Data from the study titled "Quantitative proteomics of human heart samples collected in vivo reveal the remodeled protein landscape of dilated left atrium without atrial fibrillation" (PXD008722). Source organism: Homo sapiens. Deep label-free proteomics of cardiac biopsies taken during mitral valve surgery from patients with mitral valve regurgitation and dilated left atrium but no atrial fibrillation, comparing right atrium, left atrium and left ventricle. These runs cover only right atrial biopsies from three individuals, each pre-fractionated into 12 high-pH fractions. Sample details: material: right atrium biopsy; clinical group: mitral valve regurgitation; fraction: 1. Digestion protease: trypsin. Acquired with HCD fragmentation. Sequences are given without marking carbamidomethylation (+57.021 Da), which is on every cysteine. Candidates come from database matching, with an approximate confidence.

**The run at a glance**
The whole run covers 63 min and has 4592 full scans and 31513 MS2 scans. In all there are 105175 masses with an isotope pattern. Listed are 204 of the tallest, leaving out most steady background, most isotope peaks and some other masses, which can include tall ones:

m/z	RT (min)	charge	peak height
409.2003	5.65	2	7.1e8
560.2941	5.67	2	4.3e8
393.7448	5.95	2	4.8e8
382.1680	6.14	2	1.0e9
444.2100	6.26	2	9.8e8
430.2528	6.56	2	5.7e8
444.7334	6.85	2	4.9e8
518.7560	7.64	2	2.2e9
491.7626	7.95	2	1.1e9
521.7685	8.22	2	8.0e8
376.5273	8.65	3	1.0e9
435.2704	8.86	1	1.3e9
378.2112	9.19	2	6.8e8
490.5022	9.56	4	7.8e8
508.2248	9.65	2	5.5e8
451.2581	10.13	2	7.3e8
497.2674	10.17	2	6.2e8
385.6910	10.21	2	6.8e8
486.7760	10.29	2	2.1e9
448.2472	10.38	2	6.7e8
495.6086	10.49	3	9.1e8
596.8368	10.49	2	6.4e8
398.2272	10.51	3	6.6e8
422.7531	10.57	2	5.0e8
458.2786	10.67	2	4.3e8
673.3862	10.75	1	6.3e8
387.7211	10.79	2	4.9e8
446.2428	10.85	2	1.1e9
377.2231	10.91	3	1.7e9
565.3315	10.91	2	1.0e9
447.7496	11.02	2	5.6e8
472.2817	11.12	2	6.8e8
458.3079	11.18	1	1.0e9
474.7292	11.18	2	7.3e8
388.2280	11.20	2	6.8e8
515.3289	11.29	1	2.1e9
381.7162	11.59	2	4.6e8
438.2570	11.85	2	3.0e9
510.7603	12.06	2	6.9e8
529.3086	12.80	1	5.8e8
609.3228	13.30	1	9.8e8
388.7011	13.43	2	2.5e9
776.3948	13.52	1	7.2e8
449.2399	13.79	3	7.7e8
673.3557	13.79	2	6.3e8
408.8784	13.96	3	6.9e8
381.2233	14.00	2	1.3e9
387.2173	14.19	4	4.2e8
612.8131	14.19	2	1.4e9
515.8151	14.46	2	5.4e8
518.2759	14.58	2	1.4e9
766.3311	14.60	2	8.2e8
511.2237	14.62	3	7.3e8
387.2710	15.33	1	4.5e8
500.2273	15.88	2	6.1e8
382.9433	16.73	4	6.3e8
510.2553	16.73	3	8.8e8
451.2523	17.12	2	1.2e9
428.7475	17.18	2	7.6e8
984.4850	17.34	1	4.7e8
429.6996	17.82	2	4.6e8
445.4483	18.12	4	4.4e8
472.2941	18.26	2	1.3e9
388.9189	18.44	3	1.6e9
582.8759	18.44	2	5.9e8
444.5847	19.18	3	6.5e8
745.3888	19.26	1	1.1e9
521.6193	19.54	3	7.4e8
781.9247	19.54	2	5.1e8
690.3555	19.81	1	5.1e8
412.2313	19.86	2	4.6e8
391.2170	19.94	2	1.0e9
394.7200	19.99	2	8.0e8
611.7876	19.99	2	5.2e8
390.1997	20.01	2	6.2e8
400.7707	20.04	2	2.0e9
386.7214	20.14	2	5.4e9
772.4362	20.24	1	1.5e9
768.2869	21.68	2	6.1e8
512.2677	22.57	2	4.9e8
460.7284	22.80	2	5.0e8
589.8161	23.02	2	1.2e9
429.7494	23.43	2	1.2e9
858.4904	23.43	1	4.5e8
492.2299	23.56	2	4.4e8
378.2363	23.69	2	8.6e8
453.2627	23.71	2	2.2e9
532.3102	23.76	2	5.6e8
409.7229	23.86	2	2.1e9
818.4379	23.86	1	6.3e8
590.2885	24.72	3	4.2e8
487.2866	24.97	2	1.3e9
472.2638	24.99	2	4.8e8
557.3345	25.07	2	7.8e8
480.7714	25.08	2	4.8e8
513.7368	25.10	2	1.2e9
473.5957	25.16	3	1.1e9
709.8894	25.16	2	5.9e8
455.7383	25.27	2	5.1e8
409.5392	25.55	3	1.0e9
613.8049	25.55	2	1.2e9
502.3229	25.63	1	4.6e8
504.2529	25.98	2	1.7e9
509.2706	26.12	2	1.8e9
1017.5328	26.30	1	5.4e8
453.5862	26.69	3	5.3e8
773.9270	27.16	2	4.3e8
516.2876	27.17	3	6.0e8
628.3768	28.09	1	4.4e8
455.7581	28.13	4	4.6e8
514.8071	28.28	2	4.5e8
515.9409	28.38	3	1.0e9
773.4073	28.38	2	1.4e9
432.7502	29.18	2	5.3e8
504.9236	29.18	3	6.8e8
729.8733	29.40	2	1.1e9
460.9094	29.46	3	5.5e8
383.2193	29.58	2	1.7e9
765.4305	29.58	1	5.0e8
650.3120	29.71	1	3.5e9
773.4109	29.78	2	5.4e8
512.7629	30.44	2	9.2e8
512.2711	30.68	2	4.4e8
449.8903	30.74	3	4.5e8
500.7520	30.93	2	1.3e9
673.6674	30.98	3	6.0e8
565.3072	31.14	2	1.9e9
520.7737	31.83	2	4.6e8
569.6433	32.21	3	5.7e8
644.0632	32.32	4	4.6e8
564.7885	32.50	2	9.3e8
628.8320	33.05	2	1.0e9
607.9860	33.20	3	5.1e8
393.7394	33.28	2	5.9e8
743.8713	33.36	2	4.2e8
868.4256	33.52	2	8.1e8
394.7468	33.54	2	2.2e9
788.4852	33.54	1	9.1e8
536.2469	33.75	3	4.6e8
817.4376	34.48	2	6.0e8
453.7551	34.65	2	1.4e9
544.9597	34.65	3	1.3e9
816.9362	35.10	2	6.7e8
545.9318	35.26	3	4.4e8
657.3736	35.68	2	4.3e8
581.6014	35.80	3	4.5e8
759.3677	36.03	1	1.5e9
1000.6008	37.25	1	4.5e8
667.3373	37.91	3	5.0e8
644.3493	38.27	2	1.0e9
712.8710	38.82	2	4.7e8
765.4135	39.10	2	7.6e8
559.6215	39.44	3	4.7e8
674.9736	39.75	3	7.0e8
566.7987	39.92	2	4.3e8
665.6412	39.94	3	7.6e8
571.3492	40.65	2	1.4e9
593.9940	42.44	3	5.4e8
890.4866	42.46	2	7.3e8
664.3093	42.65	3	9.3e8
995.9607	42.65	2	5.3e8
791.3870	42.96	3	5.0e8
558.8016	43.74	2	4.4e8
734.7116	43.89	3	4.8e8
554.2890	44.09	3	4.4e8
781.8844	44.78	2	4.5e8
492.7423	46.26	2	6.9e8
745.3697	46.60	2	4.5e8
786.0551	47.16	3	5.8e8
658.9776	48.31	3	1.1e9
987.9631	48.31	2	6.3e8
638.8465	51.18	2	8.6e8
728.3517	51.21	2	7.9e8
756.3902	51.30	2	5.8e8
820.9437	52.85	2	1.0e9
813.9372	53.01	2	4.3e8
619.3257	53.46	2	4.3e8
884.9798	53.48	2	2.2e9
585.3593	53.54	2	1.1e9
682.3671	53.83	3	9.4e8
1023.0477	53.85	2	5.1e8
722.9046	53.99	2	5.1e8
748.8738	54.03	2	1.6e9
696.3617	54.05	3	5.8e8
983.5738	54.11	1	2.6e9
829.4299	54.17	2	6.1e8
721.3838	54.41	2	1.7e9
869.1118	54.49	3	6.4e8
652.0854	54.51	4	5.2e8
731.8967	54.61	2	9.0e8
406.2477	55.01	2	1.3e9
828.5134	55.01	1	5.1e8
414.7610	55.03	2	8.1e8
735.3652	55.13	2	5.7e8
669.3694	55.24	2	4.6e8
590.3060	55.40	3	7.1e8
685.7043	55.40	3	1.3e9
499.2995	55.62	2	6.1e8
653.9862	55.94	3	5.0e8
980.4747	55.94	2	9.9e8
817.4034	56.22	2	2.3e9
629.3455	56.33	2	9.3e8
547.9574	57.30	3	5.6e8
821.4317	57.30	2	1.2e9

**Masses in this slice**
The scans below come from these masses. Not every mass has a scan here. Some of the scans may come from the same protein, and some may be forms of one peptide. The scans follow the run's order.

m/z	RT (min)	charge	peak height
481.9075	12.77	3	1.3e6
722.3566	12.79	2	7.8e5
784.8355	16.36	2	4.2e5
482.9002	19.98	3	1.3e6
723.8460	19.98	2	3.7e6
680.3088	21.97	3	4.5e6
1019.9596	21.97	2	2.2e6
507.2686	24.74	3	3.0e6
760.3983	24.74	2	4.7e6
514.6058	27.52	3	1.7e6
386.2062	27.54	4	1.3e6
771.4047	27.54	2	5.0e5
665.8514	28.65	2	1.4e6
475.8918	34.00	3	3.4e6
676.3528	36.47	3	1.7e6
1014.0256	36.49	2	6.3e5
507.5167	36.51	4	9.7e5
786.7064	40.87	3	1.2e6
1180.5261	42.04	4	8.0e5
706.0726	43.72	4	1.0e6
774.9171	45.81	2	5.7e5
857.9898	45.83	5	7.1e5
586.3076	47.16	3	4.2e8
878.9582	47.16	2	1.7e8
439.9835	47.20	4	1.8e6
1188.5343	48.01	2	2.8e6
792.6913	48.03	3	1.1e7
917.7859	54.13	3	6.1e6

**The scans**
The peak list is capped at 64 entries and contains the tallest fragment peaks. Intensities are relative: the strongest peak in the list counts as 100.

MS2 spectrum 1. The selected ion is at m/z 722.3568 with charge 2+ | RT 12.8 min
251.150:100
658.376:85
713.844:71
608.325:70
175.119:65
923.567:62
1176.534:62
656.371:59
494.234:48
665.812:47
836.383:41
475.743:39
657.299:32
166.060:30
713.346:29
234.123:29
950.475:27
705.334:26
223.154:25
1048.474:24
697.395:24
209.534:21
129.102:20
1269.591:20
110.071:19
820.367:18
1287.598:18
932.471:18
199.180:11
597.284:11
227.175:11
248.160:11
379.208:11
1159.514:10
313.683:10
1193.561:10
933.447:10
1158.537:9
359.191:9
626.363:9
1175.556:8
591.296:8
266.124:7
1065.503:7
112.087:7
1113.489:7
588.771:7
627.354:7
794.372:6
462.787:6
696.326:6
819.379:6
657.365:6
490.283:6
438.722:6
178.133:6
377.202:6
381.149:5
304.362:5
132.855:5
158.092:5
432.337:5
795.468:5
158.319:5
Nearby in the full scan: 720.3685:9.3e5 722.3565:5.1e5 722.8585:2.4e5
Call: LHQDINDYNRR (prob. 99%)
Source protein: E3 ubiquitin-protein ligase RNF170 (RNF170, Q96K19)
Fragment assignments:
b2: 251.150
prec-NH3^2: 713.844
y4: 608.325
y1: 175.119
y9-NH3: 1176.534
b4: 494.234
y10^2: 665.812
b7: 836.383
y7^2: 475.743
y10-NH3^2: 657.299
prec-H2O^2: 713.346
y7: 950.475
y5-H2O: 705.334
a2: 223.154
y8-NH3: 1048.474
b10: 1269.591
immonium H: 110.071
y6-NH3: 820.367
y7-H2O: 932.471
y9^2: 597.284
b3: 379.208
y9: 1193.561
y7-NH3: 933.447
y9-H2O: 1175.556
y4-NH3: 591.296
internal HQ: 266.124
y8: 1065.503
immonium R-NH3: 112.087
b9: 1113.489
y9-NH3^2: 588.771
internal HQD: 381.149
y1-NH3: 158.092

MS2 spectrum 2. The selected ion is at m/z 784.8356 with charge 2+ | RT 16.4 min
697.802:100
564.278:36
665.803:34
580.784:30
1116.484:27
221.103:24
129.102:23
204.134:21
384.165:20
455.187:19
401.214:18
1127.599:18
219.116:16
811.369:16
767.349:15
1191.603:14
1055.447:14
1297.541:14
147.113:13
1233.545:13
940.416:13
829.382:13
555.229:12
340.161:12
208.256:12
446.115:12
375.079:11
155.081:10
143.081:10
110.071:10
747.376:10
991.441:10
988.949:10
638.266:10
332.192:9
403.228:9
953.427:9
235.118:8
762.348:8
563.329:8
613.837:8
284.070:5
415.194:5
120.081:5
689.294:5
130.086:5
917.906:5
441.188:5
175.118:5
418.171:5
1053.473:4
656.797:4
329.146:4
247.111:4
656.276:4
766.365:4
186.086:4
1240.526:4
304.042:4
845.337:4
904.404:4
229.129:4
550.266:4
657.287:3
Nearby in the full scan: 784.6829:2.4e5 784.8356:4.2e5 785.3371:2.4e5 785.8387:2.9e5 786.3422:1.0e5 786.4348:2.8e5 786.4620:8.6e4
Call: SSPGGQDEGGFM(ox)AQGK (prob. 99%)
Source protein: Paxillin (PXN, P49023)
Fragment assignments:
y14^2: 697.802
y14-CH4SO^2: 665.803
y1-H2O: 129.102
y2: 204.134
internal PGGQD: 455.187
y8: 811.369
y10: 1055.447
y13: 1297.541
y1: 147.113
y13-CH4SO: 1233.545
y9: 940.416
internal PGGQ: 340.161
y8-CH4SO: 747.376
y10-CH4SO: 991.441
y3: 332.192
y4: 403.228
immonium F: 120.081
y14-NH3^2: 689.294
y1-NH3: 130.086
b4: 329.146
y12: 1240.526
y5: 550.266

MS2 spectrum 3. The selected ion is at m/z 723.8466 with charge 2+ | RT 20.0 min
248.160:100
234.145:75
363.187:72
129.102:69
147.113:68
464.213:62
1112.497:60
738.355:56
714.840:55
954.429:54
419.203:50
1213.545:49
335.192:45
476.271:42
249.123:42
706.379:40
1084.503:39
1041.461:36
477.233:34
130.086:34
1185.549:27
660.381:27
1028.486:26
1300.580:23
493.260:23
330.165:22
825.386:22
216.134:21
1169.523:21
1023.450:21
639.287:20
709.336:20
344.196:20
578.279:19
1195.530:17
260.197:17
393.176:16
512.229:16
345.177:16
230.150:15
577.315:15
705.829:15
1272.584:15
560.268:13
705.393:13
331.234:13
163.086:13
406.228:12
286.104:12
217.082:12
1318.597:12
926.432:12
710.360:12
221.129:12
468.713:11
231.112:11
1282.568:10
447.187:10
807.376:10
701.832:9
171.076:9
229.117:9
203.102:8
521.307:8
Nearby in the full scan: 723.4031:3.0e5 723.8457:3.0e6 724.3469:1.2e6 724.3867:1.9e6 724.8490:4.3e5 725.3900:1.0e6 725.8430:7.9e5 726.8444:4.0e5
Call: RFDGYVSESATSK (prob. 99%)
Source protein: Long-chain fatty acid transport protein 1 (SLC27A1, Q6PCB7)
Fragment assignments:
y2: 234.145
y1-H2O: 129.102
y1: 147.113
b10: 1112.497
b6: 738.355
prec-H2O^2: 714.840
b8: 954.429
b3: 419.203
b11: 1213.545
y3: 335.192
a10: 1084.503
b9: 1041.461
y9-H2O^2: 477.233
y1-NH3: 130.086
a11: 1185.549
y10: 1028.486
b12: 1300.580
y5: 493.260
b7: 825.386
y2-H2O: 216.134
b9-H2O: 1023.450
b5: 639.287
y7: 709.336
b11-H2O: 1195.530
b9-H2O^2: 512.229
a12: 1272.584
y4: 406.228
internal SE: 217.082
a8: 926.432
a6: 710.360
b8-H2O^2: 468.713
b12-H2O: 1282.568
b7-H2O: 807.376

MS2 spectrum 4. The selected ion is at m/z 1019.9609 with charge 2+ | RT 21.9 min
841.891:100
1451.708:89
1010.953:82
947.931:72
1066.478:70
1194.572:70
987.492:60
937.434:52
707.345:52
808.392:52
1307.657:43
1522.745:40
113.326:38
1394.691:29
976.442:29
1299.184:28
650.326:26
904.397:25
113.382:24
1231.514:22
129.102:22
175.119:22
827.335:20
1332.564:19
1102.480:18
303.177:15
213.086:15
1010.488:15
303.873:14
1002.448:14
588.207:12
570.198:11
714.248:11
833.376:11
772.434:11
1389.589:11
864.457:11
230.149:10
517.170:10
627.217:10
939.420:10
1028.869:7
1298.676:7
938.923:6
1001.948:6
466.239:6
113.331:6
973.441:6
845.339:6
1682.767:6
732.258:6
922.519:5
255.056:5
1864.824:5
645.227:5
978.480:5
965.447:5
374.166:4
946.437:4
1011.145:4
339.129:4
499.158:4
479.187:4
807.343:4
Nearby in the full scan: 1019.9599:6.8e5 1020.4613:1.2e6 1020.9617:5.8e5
Call: SGPDCAGSLKEETGPSYQR (prob. 99%)
Source protein: Synaptopodin-2 (SYNPO2, Q9UMS6)
Fragment assignments:
y15^2: 841.891
y13: 1451.708
prec-H2O^2: 1010.953
y17^2: 947.931
y9: 1066.478
y10: 1194.572
y8: 937.434
y6: 707.345
y7: 808.392
y11: 1307.657
y14: 1522.745
y12: 1394.691
y18^2: 976.442
y5: 650.326
b12: 1231.514
y1: 175.119
b9-H2O: 827.335
b13: 1332.564
b11: 1102.480
y2: 303.177
internal PD: 213.086
b6: 588.207
b6-H2O: 570.198
b8-H2O: 714.248
y15-NH3^2: 833.376
b14: 1389.589
b5: 517.170
b7-H2O: 627.217
y17-NH3^2: 939.420
y17-H2O^2: 938.923
y3: 466.239
b10: 973.441
b9: 845.339
y15: 1682.767
b8: 732.258
b7: 645.227
b4-H2O: 339.129
b5-H2O: 499.158

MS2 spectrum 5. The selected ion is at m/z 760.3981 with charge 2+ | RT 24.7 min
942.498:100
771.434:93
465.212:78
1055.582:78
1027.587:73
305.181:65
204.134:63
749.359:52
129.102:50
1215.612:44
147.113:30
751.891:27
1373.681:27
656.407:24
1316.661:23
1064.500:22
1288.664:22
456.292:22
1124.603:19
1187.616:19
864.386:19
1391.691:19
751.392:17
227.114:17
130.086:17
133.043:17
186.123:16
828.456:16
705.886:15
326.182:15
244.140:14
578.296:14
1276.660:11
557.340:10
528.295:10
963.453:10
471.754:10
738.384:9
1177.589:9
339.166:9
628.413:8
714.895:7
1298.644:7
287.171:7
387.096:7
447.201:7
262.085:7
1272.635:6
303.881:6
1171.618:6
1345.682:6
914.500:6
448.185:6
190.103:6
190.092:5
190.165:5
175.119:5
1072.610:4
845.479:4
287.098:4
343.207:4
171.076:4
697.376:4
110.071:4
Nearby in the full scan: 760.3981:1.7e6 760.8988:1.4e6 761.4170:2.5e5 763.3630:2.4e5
Call: SRVITVDGNICTGK (prob. 99%)
Source protein: NADH dehydrogenase [ubiquinone] 1 alpha subcomplex subunit 10, mitochondrial (NDUFA10, O95299)
Fragment assignments:
b9: 942.498
b7: 771.434
y4: 465.212
b10: 1055.582
a10: 1027.587
y3: 305.181
y2: 204.134
y7: 749.359
y1-H2O: 129.102
b11: 1215.612
y1: 147.113
prec-NH3^2: 751.891
b13: 1373.681
b6: 656.407
b12: 1316.661
y10: 1064.500
a12: 1288.664
b4: 456.292
a11: 1187.616
y8: 864.386
prec-H2O^2: 751.392
b2-NH3: 227.114
y1-NH3: 130.086
immonium C(cam): 133.043
y2-H2O: 186.123
b8: 828.456
b3-NH3: 326.182
b2: 244.140
y5: 578.296
y12: 1276.660
b5: 557.340
b10^2: 528.295
y9: 963.453
b9^2: 471.754
y11: 1177.589
a6: 628.413
b12-H2O: 1298.644
y3-H2O: 287.171
y4-H2O: 447.201
internal CT: 262.085
a13: 1345.682
a9: 914.500
y4-NH3: 448.185
internal DGN: 287.098
b3: 343.207

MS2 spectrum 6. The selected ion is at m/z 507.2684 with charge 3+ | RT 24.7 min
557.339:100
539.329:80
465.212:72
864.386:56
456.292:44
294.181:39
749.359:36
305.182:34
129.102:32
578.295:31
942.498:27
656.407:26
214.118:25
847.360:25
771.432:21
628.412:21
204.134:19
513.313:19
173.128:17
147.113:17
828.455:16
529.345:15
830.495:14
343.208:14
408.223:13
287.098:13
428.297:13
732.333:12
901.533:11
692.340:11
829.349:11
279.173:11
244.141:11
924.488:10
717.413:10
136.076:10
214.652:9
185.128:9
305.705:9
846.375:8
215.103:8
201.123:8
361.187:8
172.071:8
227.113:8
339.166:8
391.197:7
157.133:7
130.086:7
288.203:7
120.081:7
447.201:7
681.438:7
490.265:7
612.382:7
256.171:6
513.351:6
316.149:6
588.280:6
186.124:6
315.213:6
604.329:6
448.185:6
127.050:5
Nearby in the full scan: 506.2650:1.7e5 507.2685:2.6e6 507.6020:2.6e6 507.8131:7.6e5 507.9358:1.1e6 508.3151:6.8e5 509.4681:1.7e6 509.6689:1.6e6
Same neutral mass as scan 5, in a different charge state and at about the same time. Recurring here: that scan's b9, y1, y2, y3, y4, y5, y7 and y8.
Call: SRVITVDGNICTGK (prob. 99%)
Source protein: NADH dehydrogenase [ubiquinone] 1 alpha subcomplex subunit 10, mitochondrial (NDUFA10, O95299)
Fragment assignments:
b5: 557.339
b5-H2O: 539.329
y4: 465.212
y8: 864.386
b4: 456.292
y7: 749.359
y3: 305.182
y1-H2O: 129.102
y5: 578.295
b9: 942.498
b6: 656.407
y8-NH3: 847.360
b7: 771.432
a6: 628.412
y2: 204.134
internal TV-CO: 173.128
y1: 147.113
b8: 828.455
a5: 529.345
b3: 343.208
internal DGN: 287.098
a4: 428.297
y7-NH3: 732.333
y6: 692.340
b5^2: 279.173
b2: 244.141
b9-H2O: 924.488
y8-H2O: 846.375
internal VD: 215.103
internal TV: 201.123
internal GN: 172.071
b2-NH3: 227.113
y1-NH3: 130.086
y4-H2O: 447.201
internal TVD: 316.149
y2-H2O: 186.124
a3: 315.213
y4-NH3: 448.185

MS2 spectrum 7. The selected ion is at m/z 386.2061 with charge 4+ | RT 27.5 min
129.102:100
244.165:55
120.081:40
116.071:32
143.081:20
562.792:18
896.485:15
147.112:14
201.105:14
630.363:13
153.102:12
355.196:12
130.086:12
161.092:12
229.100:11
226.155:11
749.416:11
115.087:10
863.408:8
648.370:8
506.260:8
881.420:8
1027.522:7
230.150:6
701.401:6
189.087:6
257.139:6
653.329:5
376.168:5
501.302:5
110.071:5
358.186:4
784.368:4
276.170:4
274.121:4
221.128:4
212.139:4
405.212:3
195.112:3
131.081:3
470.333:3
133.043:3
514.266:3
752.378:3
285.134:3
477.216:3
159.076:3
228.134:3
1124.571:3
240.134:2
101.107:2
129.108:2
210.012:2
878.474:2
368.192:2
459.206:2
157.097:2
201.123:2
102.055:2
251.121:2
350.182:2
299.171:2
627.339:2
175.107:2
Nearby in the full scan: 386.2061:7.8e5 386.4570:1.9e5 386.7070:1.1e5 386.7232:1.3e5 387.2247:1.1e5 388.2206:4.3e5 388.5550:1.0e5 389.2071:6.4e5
Call: STTKPMFTFKEPK (prob. 99%)
Source protein: Synaptopodin-2 (SYNPO2, Q9UMS6)
Fragment assignments:
y1-H2O: 129.102
y2: 244.165
immonium F: 120.081
y9^2: 562.792
y7: 896.485
y1: 147.112
b4-NH3^2: 201.105
y5-H2O: 630.363
y3-H2O: 355.196
y1-NH3: 130.086
a2: 161.092
internal PM: 229.100
y2-H2O: 226.155
y6: 749.416
y5: 648.370
internal TFKE: 506.260
y8: 1027.522
internal TK: 230.150
b2: 189.087
internal PMF: 376.168
y4: 501.302
internal FK: 276.170
internal TK-H2O: 212.139
internal FKE: 405.212
y8^2: 514.266
internal PMFTFK: 752.378
internal PMFT: 477.216
y9: 1124.571
immonium K: 101.107
y7-H2O: 878.474
immonium E: 102.055

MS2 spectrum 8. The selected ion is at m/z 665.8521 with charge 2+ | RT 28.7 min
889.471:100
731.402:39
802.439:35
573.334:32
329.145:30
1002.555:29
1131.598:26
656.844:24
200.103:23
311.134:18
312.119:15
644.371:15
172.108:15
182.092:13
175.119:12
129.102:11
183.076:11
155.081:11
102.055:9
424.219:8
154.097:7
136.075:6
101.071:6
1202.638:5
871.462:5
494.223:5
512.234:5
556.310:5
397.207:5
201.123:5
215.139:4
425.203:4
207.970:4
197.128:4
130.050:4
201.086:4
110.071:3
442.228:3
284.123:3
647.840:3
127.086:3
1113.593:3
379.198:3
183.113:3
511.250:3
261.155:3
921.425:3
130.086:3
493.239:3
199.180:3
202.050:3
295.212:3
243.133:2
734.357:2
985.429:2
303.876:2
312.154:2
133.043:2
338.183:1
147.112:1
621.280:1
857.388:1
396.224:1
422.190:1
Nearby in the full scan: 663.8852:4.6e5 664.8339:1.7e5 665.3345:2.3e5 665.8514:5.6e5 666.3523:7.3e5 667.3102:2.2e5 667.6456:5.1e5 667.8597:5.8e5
Call: QAEISASAPTSLR (prob. 99%)
Source protein: Sex hormone-binding globulin (SHBG, P04278)
Fragment assignments:
y9: 889.471
y7: 731.402
y8: 802.439
y5: 573.334
b3: 329.145
y10: 1002.555
y11: 1131.598
prec-H2O^2: 656.844
b2: 200.103
b3-H2O: 311.134
b3-NH3: 312.119
y6: 644.371
a2: 172.108
b2-H2O: 182.092
y1: 175.119
b2-NH3: 183.076
immonium E: 102.055
b4-H2O: 424.219
a1: 101.071
y12: 1202.638
y9-H2O: 871.462
b5-NH3: 512.234
y5-NH3: 556.310
internal IS: 201.123
internal EI-CO: 215.139
b4-NH3: 425.203
internal AE: 201.086
b4: 442.228
y11-H2O: 1113.593
internal IS-H2O: 183.113
b5-H2O: 511.250
internal EI: 243.133

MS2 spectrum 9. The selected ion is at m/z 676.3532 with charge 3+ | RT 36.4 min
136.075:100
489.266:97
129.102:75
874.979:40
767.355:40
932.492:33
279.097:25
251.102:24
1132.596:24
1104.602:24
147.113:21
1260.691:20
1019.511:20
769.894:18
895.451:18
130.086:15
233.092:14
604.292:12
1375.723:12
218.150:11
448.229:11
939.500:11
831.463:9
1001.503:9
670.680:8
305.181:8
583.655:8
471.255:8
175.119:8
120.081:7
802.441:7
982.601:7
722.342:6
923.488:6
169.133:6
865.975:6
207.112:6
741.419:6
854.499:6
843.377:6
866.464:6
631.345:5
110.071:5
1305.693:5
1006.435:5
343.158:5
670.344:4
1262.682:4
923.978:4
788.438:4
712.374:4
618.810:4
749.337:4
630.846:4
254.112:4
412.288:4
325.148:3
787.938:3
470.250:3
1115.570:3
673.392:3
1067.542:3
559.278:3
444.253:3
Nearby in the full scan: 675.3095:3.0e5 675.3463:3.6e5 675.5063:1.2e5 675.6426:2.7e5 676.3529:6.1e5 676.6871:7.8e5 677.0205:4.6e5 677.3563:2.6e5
Call: YDSSLRPLSIKYDPSSAK (prob. 99%)
Source protein: Carbonic anhydrase 13 (CA13, Q8N1Q1)
Fragment assignments:
immonium Y: 136.075
y5: 489.266
y1-H2O: 129.102
y16^2: 874.979
y7: 767.355
b2: 279.097
a2: 251.102
b10: 1132.596
a10: 1104.602
y1: 147.113
b11: 1260.691
b9: 1019.511
b13^2: 769.894
y8: 895.451
y1-NH3: 130.086
y6: 604.292
y2: 218.150
y8^2: 448.229
y15^2: 831.463
b9-H2O: 1001.503
prec-NH3^3: 670.680
y3: 305.181
y16^3: 583.655
y5-H2O: 471.255
b6: 722.342
y17-H2O^2: 923.488
y16-H2O^2: 865.975
y16-NH3^2: 866.464
b11^2 13C: 631.345
y12: 1305.693
internal PSSA: 343.158
prec-H2O^3: 670.344
y17-NH3^2: 923.978
b12^2: 712.374
y7-H2O: 749.337
b11^2: 630.846
b10-NH3: 1115.570
internal SSLR: 444.253

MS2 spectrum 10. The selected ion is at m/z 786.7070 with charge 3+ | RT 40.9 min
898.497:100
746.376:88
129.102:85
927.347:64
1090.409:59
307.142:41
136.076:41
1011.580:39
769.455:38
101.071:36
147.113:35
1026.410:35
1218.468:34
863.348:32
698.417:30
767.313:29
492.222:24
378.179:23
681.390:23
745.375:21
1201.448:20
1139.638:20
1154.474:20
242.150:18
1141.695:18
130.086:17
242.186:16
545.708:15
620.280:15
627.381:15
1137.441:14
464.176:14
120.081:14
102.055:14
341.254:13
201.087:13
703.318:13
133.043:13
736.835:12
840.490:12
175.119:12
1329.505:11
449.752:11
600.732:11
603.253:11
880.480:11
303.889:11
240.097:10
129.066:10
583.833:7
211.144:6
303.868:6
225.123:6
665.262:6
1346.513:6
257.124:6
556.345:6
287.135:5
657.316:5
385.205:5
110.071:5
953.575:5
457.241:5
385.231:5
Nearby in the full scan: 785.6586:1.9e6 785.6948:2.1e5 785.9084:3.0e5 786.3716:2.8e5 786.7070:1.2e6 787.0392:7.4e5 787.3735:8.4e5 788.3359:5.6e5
Call: IKVSQAAAELQQYCM(ox)QNACK with an M+1 precursor (prob. 99%)
Source protein: Guanine nucleotide-binding protein G(I)/G(S)/G(O) subunit gamma-10 (GNG10, P50151)
Fragment assignments:
b9: 898.497
y1-H2O: 129.102
y7: 927.347
y8: 1090.409
y2: 307.142
immonium Y: 136.076
b10: 1011.580
b8: 769.455
immonium Q: 101.071
y1: 147.113
y8-CH4SO: 1026.410
y9: 1218.468
y7-CH4SO: 863.348
b7: 698.417
y6: 767.313
y4: 492.222
y3: 378.179
b7-NH3: 681.390
y9-NH3: 1201.448
b11: 1139.638
y9-CH4SO: 1154.474
internal LQ: 242.150
y1-NH3: 130.086
b2: 242.186
y8^2: 545.708
y5: 620.280
b6: 627.381
y7^2: 464.176
immonium E: 102.055
b3: 341.254
internal AE: 201.087
y6-CH4SO: 703.318
immonium C(cam): 133.043
y10-NH3: 1329.505
b9^2: 449.752
y5-NH3: 603.253
b9-H2O: 880.480
y10: 1346.513
internal QQ: 257.124
b5: 556.345
internal SQA: 287.135
internal AAEL: 385.205
b8^2: 385.231

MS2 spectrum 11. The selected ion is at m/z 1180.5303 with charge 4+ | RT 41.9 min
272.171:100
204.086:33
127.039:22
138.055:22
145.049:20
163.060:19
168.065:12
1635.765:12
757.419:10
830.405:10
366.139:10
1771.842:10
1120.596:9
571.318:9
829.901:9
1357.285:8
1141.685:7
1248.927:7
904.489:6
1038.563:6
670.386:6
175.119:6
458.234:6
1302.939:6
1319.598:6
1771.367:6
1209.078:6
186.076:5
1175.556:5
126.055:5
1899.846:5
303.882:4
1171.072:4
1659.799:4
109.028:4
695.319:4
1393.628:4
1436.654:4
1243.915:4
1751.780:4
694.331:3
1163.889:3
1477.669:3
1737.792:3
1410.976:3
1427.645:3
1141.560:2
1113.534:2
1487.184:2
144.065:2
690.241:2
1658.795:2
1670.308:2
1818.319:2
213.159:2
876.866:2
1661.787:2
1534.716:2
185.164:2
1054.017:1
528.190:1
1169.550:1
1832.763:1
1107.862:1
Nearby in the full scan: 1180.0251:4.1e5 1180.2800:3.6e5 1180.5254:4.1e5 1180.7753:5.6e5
Call: VIVTSKHNN(HexNAc2Hex6)DTQHIWESDSNEFSVIADPR with an M+2 precursor (prob. 90%)
Source protein: Endoplasmin (HSP90B1, P14625)
Fragment assignments:
y2: 272.171
ox HexNAc: 204.086
ox HexNAc fragment: 138.055
ox HexNAc-2H2O: 168.065
y7: 757.419
ox HexHexNAc: 366.139
y5: 571.318
Y2^3: 1248.927
y8: 904.489
y6: 670.386
y1: 175.119
y4: 458.234
Y3^3: 1302.939
ox HexNAc-H2O: 186.076
y13: 1436.654
y15: 1751.780
Y5^3: 1410.976
Y0^3: 1113.534
ox HexNAc fragment: 144.065
b2: 213.159
a2: 185.164
ox Hex2HexNAc: 528.190

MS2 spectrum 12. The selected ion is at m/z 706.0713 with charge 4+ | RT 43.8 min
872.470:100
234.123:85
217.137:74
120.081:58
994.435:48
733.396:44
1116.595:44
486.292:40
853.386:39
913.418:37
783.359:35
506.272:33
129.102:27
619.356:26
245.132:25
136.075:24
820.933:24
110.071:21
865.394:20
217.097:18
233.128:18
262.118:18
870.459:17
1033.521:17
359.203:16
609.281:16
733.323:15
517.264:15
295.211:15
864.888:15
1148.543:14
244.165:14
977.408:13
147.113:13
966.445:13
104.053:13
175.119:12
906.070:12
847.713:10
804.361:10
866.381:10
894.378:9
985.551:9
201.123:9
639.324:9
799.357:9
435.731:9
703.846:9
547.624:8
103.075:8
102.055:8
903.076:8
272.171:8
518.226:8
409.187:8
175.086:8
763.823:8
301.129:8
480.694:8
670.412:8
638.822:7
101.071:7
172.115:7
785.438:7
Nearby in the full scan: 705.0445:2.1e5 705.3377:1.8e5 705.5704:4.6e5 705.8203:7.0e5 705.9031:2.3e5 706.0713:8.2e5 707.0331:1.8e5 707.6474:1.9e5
Call: NFFERDGQPYCEKDYHNLFSPR with an M+2 precursor (prob. 99%)
Source protein: Paxillin (PXN, P49023)
Fragment assignments:
a2: 234.123
immonium F: 120.081
b8: 994.435
y6: 733.396
y20^3: 853.386
y14^2: 913.418
y12^2: 783.359
y4: 506.272
y5: 619.356
immonium Y: 136.075
immonium H: 110.071
y13^2 13C: 865.394
b2: 262.118
y7: 870.459
y8: 1033.521
y3: 359.203
y14^3: 609.281
y8^2: 517.264
y13^2: 864.888
y9: 1148.543
b8-NH3: 977.408
a8: 966.445
y1: 175.119
y19^3: 804.361
b7: 866.381
y10^2 13C: 639.324
y7^2: 435.731
immonium E: 102.055
y2: 272.171
b3: 409.187
internal YH: 301.129
y10^2: 638.822
immonium Q: 101.071

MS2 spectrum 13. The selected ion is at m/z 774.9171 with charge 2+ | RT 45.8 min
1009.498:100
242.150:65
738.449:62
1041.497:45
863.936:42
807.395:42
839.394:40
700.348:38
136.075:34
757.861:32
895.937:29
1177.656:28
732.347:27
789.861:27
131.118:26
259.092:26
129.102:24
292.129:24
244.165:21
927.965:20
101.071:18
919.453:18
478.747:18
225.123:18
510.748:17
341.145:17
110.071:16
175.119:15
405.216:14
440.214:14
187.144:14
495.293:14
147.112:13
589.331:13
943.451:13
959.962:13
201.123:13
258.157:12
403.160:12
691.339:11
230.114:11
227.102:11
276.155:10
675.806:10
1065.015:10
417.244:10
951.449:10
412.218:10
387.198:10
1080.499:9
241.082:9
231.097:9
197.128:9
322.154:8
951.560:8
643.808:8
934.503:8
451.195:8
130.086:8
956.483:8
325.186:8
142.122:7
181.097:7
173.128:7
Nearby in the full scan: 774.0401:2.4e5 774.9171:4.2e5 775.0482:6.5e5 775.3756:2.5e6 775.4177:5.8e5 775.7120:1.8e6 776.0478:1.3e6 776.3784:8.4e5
Call: EELPENVPIGNIPK (prob. 90%)
Source protein: Protocadherin-9 (PCDH9, Q9HC56)
Fragment assignments:
y7: 738.449
y11: 1177.656
b2: 259.092
y1-H2O: 129.102
y2: 244.165
y1: 147.112
y11^2: 589.331
b2-H2O: 241.082
a2: 231.097
y9: 951.560
y1-NH3: 130.086

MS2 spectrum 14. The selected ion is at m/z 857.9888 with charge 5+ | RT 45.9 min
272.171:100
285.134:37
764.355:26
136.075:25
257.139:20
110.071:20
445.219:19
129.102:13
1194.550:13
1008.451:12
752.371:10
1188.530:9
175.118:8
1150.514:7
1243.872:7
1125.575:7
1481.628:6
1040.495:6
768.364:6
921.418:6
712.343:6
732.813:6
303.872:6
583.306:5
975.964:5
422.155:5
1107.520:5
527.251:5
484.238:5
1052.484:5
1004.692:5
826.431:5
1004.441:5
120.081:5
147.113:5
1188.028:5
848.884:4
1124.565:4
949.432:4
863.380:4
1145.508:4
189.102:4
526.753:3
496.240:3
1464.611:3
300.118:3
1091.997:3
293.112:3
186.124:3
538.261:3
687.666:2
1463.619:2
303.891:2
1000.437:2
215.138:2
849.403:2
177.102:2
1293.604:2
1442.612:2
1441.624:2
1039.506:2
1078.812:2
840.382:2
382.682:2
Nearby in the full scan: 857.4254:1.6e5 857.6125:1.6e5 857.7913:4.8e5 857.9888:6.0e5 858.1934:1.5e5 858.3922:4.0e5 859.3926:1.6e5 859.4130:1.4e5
Call: HFPEAGIHYPDSTTGDGKPLATDYNGNCSLEKFYDDPR with an M+1 precursor (prob. 40%); or HFPEAGIHYPDSTTGDGKPLATDYN(deam)GNCSLEKFYDDPR (prob. 15%)
The extra dalton could be deamidation or an isotope peak.
Source protein: NADH dehydrogenase [ubiquinone] 1 alpha subcomplex subunit 10, mitochondrial (NDUFA10, O95299), if the peptide is right
Fragment assignments (best match):
y2: 272.171
b2: 285.134
immonium Y: 136.075
a2: 257.139
immonium H: 110.071
b8^2: 445.219
b7: 752.371
y20^2 13C: 1188.530
y1: 175.118
b9^2 13C: 527.251
b9: 1052.484
immonium F: 120.081
y20^2: 1188.028
b16^2: 863.380
b9^2: 526.753
internal PDS: 300.118
internal GK: 186.124

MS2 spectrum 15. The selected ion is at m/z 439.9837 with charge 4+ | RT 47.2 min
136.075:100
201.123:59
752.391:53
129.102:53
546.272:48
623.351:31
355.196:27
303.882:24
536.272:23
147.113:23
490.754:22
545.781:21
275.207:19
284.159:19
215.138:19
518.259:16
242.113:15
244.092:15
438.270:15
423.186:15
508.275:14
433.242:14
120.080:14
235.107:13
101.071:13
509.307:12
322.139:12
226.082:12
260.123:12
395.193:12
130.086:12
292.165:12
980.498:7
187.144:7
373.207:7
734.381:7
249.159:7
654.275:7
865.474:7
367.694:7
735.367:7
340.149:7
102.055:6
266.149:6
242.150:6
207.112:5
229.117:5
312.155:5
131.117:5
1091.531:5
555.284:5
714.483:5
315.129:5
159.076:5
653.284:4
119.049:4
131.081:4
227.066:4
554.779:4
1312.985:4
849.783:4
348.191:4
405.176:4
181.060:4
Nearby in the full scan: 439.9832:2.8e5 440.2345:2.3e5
Call: ITSAYLQDIENAYKK (prob. 99%)
Source protein: NADH dehydrogenase [ubiquinone] 1 alpha subcomplex subunit 10, mitochondrial (NDUFA10, O95299)
Fragment assignments:
immonium Y: 136.075
internal DI-CO: 201.123
y6: 752.391
y1-H2O: 129.102
y9-NH3^2: 546.272
y5: 623.351
b4-H2O: 355.196
b5: 536.272
y1: 147.113
y8^2: 490.754
y9-H2O^2: 545.781
y2: 275.207
b3-H2O: 284.159
b2: 215.138
b5-H2O: 518.259
internal TSA-H2O: 242.113
internal QD: 244.092
y3: 438.270
internal TSAY: 423.186
a5: 508.275
y7^2: 433.242
internal AY: 235.107
immonium Q: 101.071
y4: 509.307
internal SAY: 322.139
internal TSA: 260.123
y1-NH3: 130.086
internal YK: 292.165
y8: 980.498
a2: 187.144
b4: 373.207
y6-H2O: 734.381
y7: 865.474
y6-H2O^2: 367.694
y6-NH3: 735.367
immonium E: 102.055
internal LQ: 242.150
internal AY-CO: 207.112
internal DI: 229.117
y9-NH3: 1091.531
y9^2 13C: 555.284
internal ENA: 315.129
internal SA: 159.076
internal SA-CO: 131.081
y9^2: 554.779
internal AYL: 348.191

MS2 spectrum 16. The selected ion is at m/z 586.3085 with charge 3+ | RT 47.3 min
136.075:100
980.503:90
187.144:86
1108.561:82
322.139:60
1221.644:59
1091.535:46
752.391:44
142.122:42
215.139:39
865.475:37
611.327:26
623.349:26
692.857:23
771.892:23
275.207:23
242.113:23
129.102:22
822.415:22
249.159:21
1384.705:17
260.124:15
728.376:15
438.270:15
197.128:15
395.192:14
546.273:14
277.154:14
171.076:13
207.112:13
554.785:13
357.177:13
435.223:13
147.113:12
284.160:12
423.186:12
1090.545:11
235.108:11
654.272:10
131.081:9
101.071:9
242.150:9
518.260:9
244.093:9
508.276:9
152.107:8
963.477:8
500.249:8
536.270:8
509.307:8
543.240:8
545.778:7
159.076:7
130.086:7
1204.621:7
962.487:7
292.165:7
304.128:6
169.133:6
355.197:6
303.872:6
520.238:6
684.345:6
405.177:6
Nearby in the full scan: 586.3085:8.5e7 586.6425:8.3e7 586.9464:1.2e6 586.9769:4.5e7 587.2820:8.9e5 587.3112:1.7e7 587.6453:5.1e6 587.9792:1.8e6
Same neutral mass as scan 15, in a different charge state and at about the same time. Shared peaks include scan 15's y2, y3, y4, y5, y6, y7, y8 and y9^2.
Call: ITSAYLQDIENAYKK (prob. 99%)
Source protein: NADH dehydrogenase [ubiquinone] 1 alpha subcomplex subunit 10, mitochondrial (NDUFA10, O95299)
Fragment assignments:
immonium Y: 136.075
y8: 980.503
a2: 187.144
y9: 1108.561
internal SAY: 322.139
y10: 1221.644
y9-NH3: 1091.535
y6: 752.391
b2: 215.139
y7: 865.475
y10^2: 611.327
y5: 623.349
y11^2: 692.857
y13^2: 771.892
y2: 275.207
internal TSA-H2O: 242.113
y1-H2O: 129.102
y14^2: 822.415
internal YL-CO: 249.159
y11: 1384.705
internal TSA: 260.124
y12^2: 728.376
y3: 438.270
b2-H2O: 197.128
y9-NH3^2: 546.273
internal YL: 277.154
internal AY-CO: 207.112
y9^2: 554.785
internal LQD: 357.177
internal SAYL: 435.223
y1: 147.113
b3-H2O: 284.160
internal TSAY: 423.186
y9-H2O: 1090.545
internal AY: 235.108
internal SA-CO: 131.081
immonium Q: 101.071
internal LQ: 242.150
b5-H2O: 518.260
internal QD: 244.093
a5: 508.276
y8-NH3: 963.477
b5: 536.270
y4: 509.307
y9-H2O^2: 545.778
internal SA: 159.076
y1-NH3: 130.086
y10-NH3: 1204.621
y8-H2O: 962.487
internal YK: 292.165
internal SAY-H2O: 304.128
b4-H2O: 355.197
internal YLQD: 520.238
y11-NH3^2: 684.345

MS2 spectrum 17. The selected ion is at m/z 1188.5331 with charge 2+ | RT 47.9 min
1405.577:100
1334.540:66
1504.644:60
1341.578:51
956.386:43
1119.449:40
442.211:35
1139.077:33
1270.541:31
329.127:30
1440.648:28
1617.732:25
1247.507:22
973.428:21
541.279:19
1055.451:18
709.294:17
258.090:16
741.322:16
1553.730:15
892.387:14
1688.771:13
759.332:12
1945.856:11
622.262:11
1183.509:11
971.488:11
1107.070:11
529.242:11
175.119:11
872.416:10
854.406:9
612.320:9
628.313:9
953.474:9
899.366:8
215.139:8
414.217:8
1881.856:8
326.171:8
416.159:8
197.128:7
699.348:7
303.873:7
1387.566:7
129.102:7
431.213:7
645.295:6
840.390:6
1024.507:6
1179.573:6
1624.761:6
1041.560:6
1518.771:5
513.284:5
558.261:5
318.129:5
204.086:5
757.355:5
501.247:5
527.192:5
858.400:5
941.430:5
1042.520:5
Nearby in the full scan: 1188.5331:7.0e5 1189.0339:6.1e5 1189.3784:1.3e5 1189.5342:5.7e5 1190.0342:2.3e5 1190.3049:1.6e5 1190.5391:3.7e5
Call: LTESPCALVASQYGW(kyn)SGNM(ox)ER (prob. 90%)
Source protein: Endoplasmin (HSP90B1, P14625)
Fragment assignments:
y12: 1405.577
y11: 1334.540
y13: 1504.644
y12-CH4SO: 1341.578
y8: 956.386
y9: 1119.449
internal PCAL: 442.211
y11-CH4SO: 1270.541
internal PCA: 329.127
y13-CH4SO: 1440.648
y14: 1617.732
y10: 1247.507
y17^2: 973.428
internal PCALV: 541.279
y9-CH4SO: 1055.451
y6: 709.294
internal PC: 258.090
b7-H2O: 741.322
y14-CH4SO: 1553.730
y8-CH4SO: 892.387
y15: 1688.771
b7: 759.332
y17: 1945.856
y5: 622.262
y10-CH4SO: 1183.509
b9: 971.488
y1: 175.119
b8: 872.416
b8-H2O: 854.406
internal PCALVA: 612.320
b9-H2O: 953.474
y7: 899.366
b2: 215.139
y17-CH4SO: 1881.856
b3-H2O: 326.171
internal SPCA: 416.159
b2-H2O: 197.128
y12-H2O: 1387.566
b4: 431.213
y6-CH4SO: 645.295
b10-H2O: 1024.507
y15-CH4SO: 1624.761
y5-CH4SO: 558.261
internal TES: 318.129
y17-CH4SO^2: 941.430
b10: 1042.520

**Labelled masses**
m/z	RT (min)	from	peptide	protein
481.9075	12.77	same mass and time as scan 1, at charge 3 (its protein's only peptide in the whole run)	LHQDINDYNRR	RNF170 (rests on one peptide)
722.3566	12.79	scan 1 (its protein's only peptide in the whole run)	LHQDINDYNRR	RNF170 (rests on one peptide)
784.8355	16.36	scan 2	SSPGGQDEGGFM(ox)AQGK	PXN
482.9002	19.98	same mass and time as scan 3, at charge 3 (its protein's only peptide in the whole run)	RFDGYVSESATSK	SLC27A1 (rests on one peptide)
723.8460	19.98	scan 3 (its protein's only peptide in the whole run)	RFDGYVSESATSK	SLC27A1 (rests on one peptide)
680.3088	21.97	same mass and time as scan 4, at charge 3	SGPDCAGSLKEETGPSYQR	SYNPO2
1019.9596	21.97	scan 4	SGPDCAGSLKEETGPSYQR	SYNPO2
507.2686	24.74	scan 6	SRVITVDGNICTGK	NDUFA10
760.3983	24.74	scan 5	SRVITVDGNICTGK	NDUFA10
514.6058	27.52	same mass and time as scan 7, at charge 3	STTKPMFTFKEPK	SYNPO2
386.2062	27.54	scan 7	STTKPMFTFKEPK	SYNPO2
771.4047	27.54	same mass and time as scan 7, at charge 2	STTKPMFTFKEPK	SYNPO2
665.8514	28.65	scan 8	QAEISASAPTSLR	SHBG
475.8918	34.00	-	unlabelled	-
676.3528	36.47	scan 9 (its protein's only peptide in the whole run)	YDSSLRPLSIKYDPSSAK	CA13 (rests on one peptide)
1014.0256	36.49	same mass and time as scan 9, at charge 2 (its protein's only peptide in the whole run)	YDSSLRPLSIKYDPSSAK	CA13 (rests on one peptide)
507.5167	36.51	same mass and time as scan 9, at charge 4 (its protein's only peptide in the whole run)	YDSSLRPLSIKYDPSSAK	CA13 (rests on one peptide)
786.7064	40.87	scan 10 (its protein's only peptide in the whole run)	IKVSQAAAELQQYCM(ox)QNACK with an M+1 precursor	GNG10 (rests on one peptide)
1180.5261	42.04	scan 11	VIVTSKHNN(HexNAc2Hex6)DTQHIWESDSNEFSVIADPR with an M+2 precursor	HSP90B1
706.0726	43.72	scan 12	NFFERDGQPYCEKDYHNLFSPR with an M+2 precursor	PXN
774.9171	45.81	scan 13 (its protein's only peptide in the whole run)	EELPENVPIGNIPK	PCDH9 (rests on one peptide)
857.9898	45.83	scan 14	HFPEAGIHYPDSTTGDGKPLATDYNGNCSLEKFYDDPR with an M+1 precursor (only a guess)	NDUFA10, if the peptide is right
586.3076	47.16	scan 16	ITSAYLQDIENAYKK	NDUFA10
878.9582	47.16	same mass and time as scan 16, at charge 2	ITSAYLQDIENAYKK	NDUFA10
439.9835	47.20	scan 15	ITSAYLQDIENAYKK	NDUFA10
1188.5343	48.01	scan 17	LTESPCALVASQYGW(kyn)SGNM(ox)ER	HSP90B1
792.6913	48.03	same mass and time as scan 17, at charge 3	LTESPCALVASQYGW(kyn)SGNM(ox)ER	HSP90B1
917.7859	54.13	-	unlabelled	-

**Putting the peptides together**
- Scans 2 and 12: 2 peptides of Paxillin (PXN, P49023). These scans cover residues 302-317 and 395-416 of its 591 residues.
- Scans 4 and 7: 2 peptides of Synaptopodin-2 (SYNPO2, Q9UMS6). These scans cover residues 148-166 and 691-703 of its 1093 residues.
- Scans 5, 6, 15 and 16: 2 peptides of NADH dehydrogenase [ubiquinone] 1 alpha subcomplex subunit 10, mitochondrial (NDUFA10, O95299). These scans cover residues 57-70 and 229-243 of its 355 residues. Scan 14 may belong here too.
- Scans 11 and 17: 2 peptides of Endoplasmin (HSP90B1, P14625). These scans cover residues 209-237 and 640-660 of its 803 residues.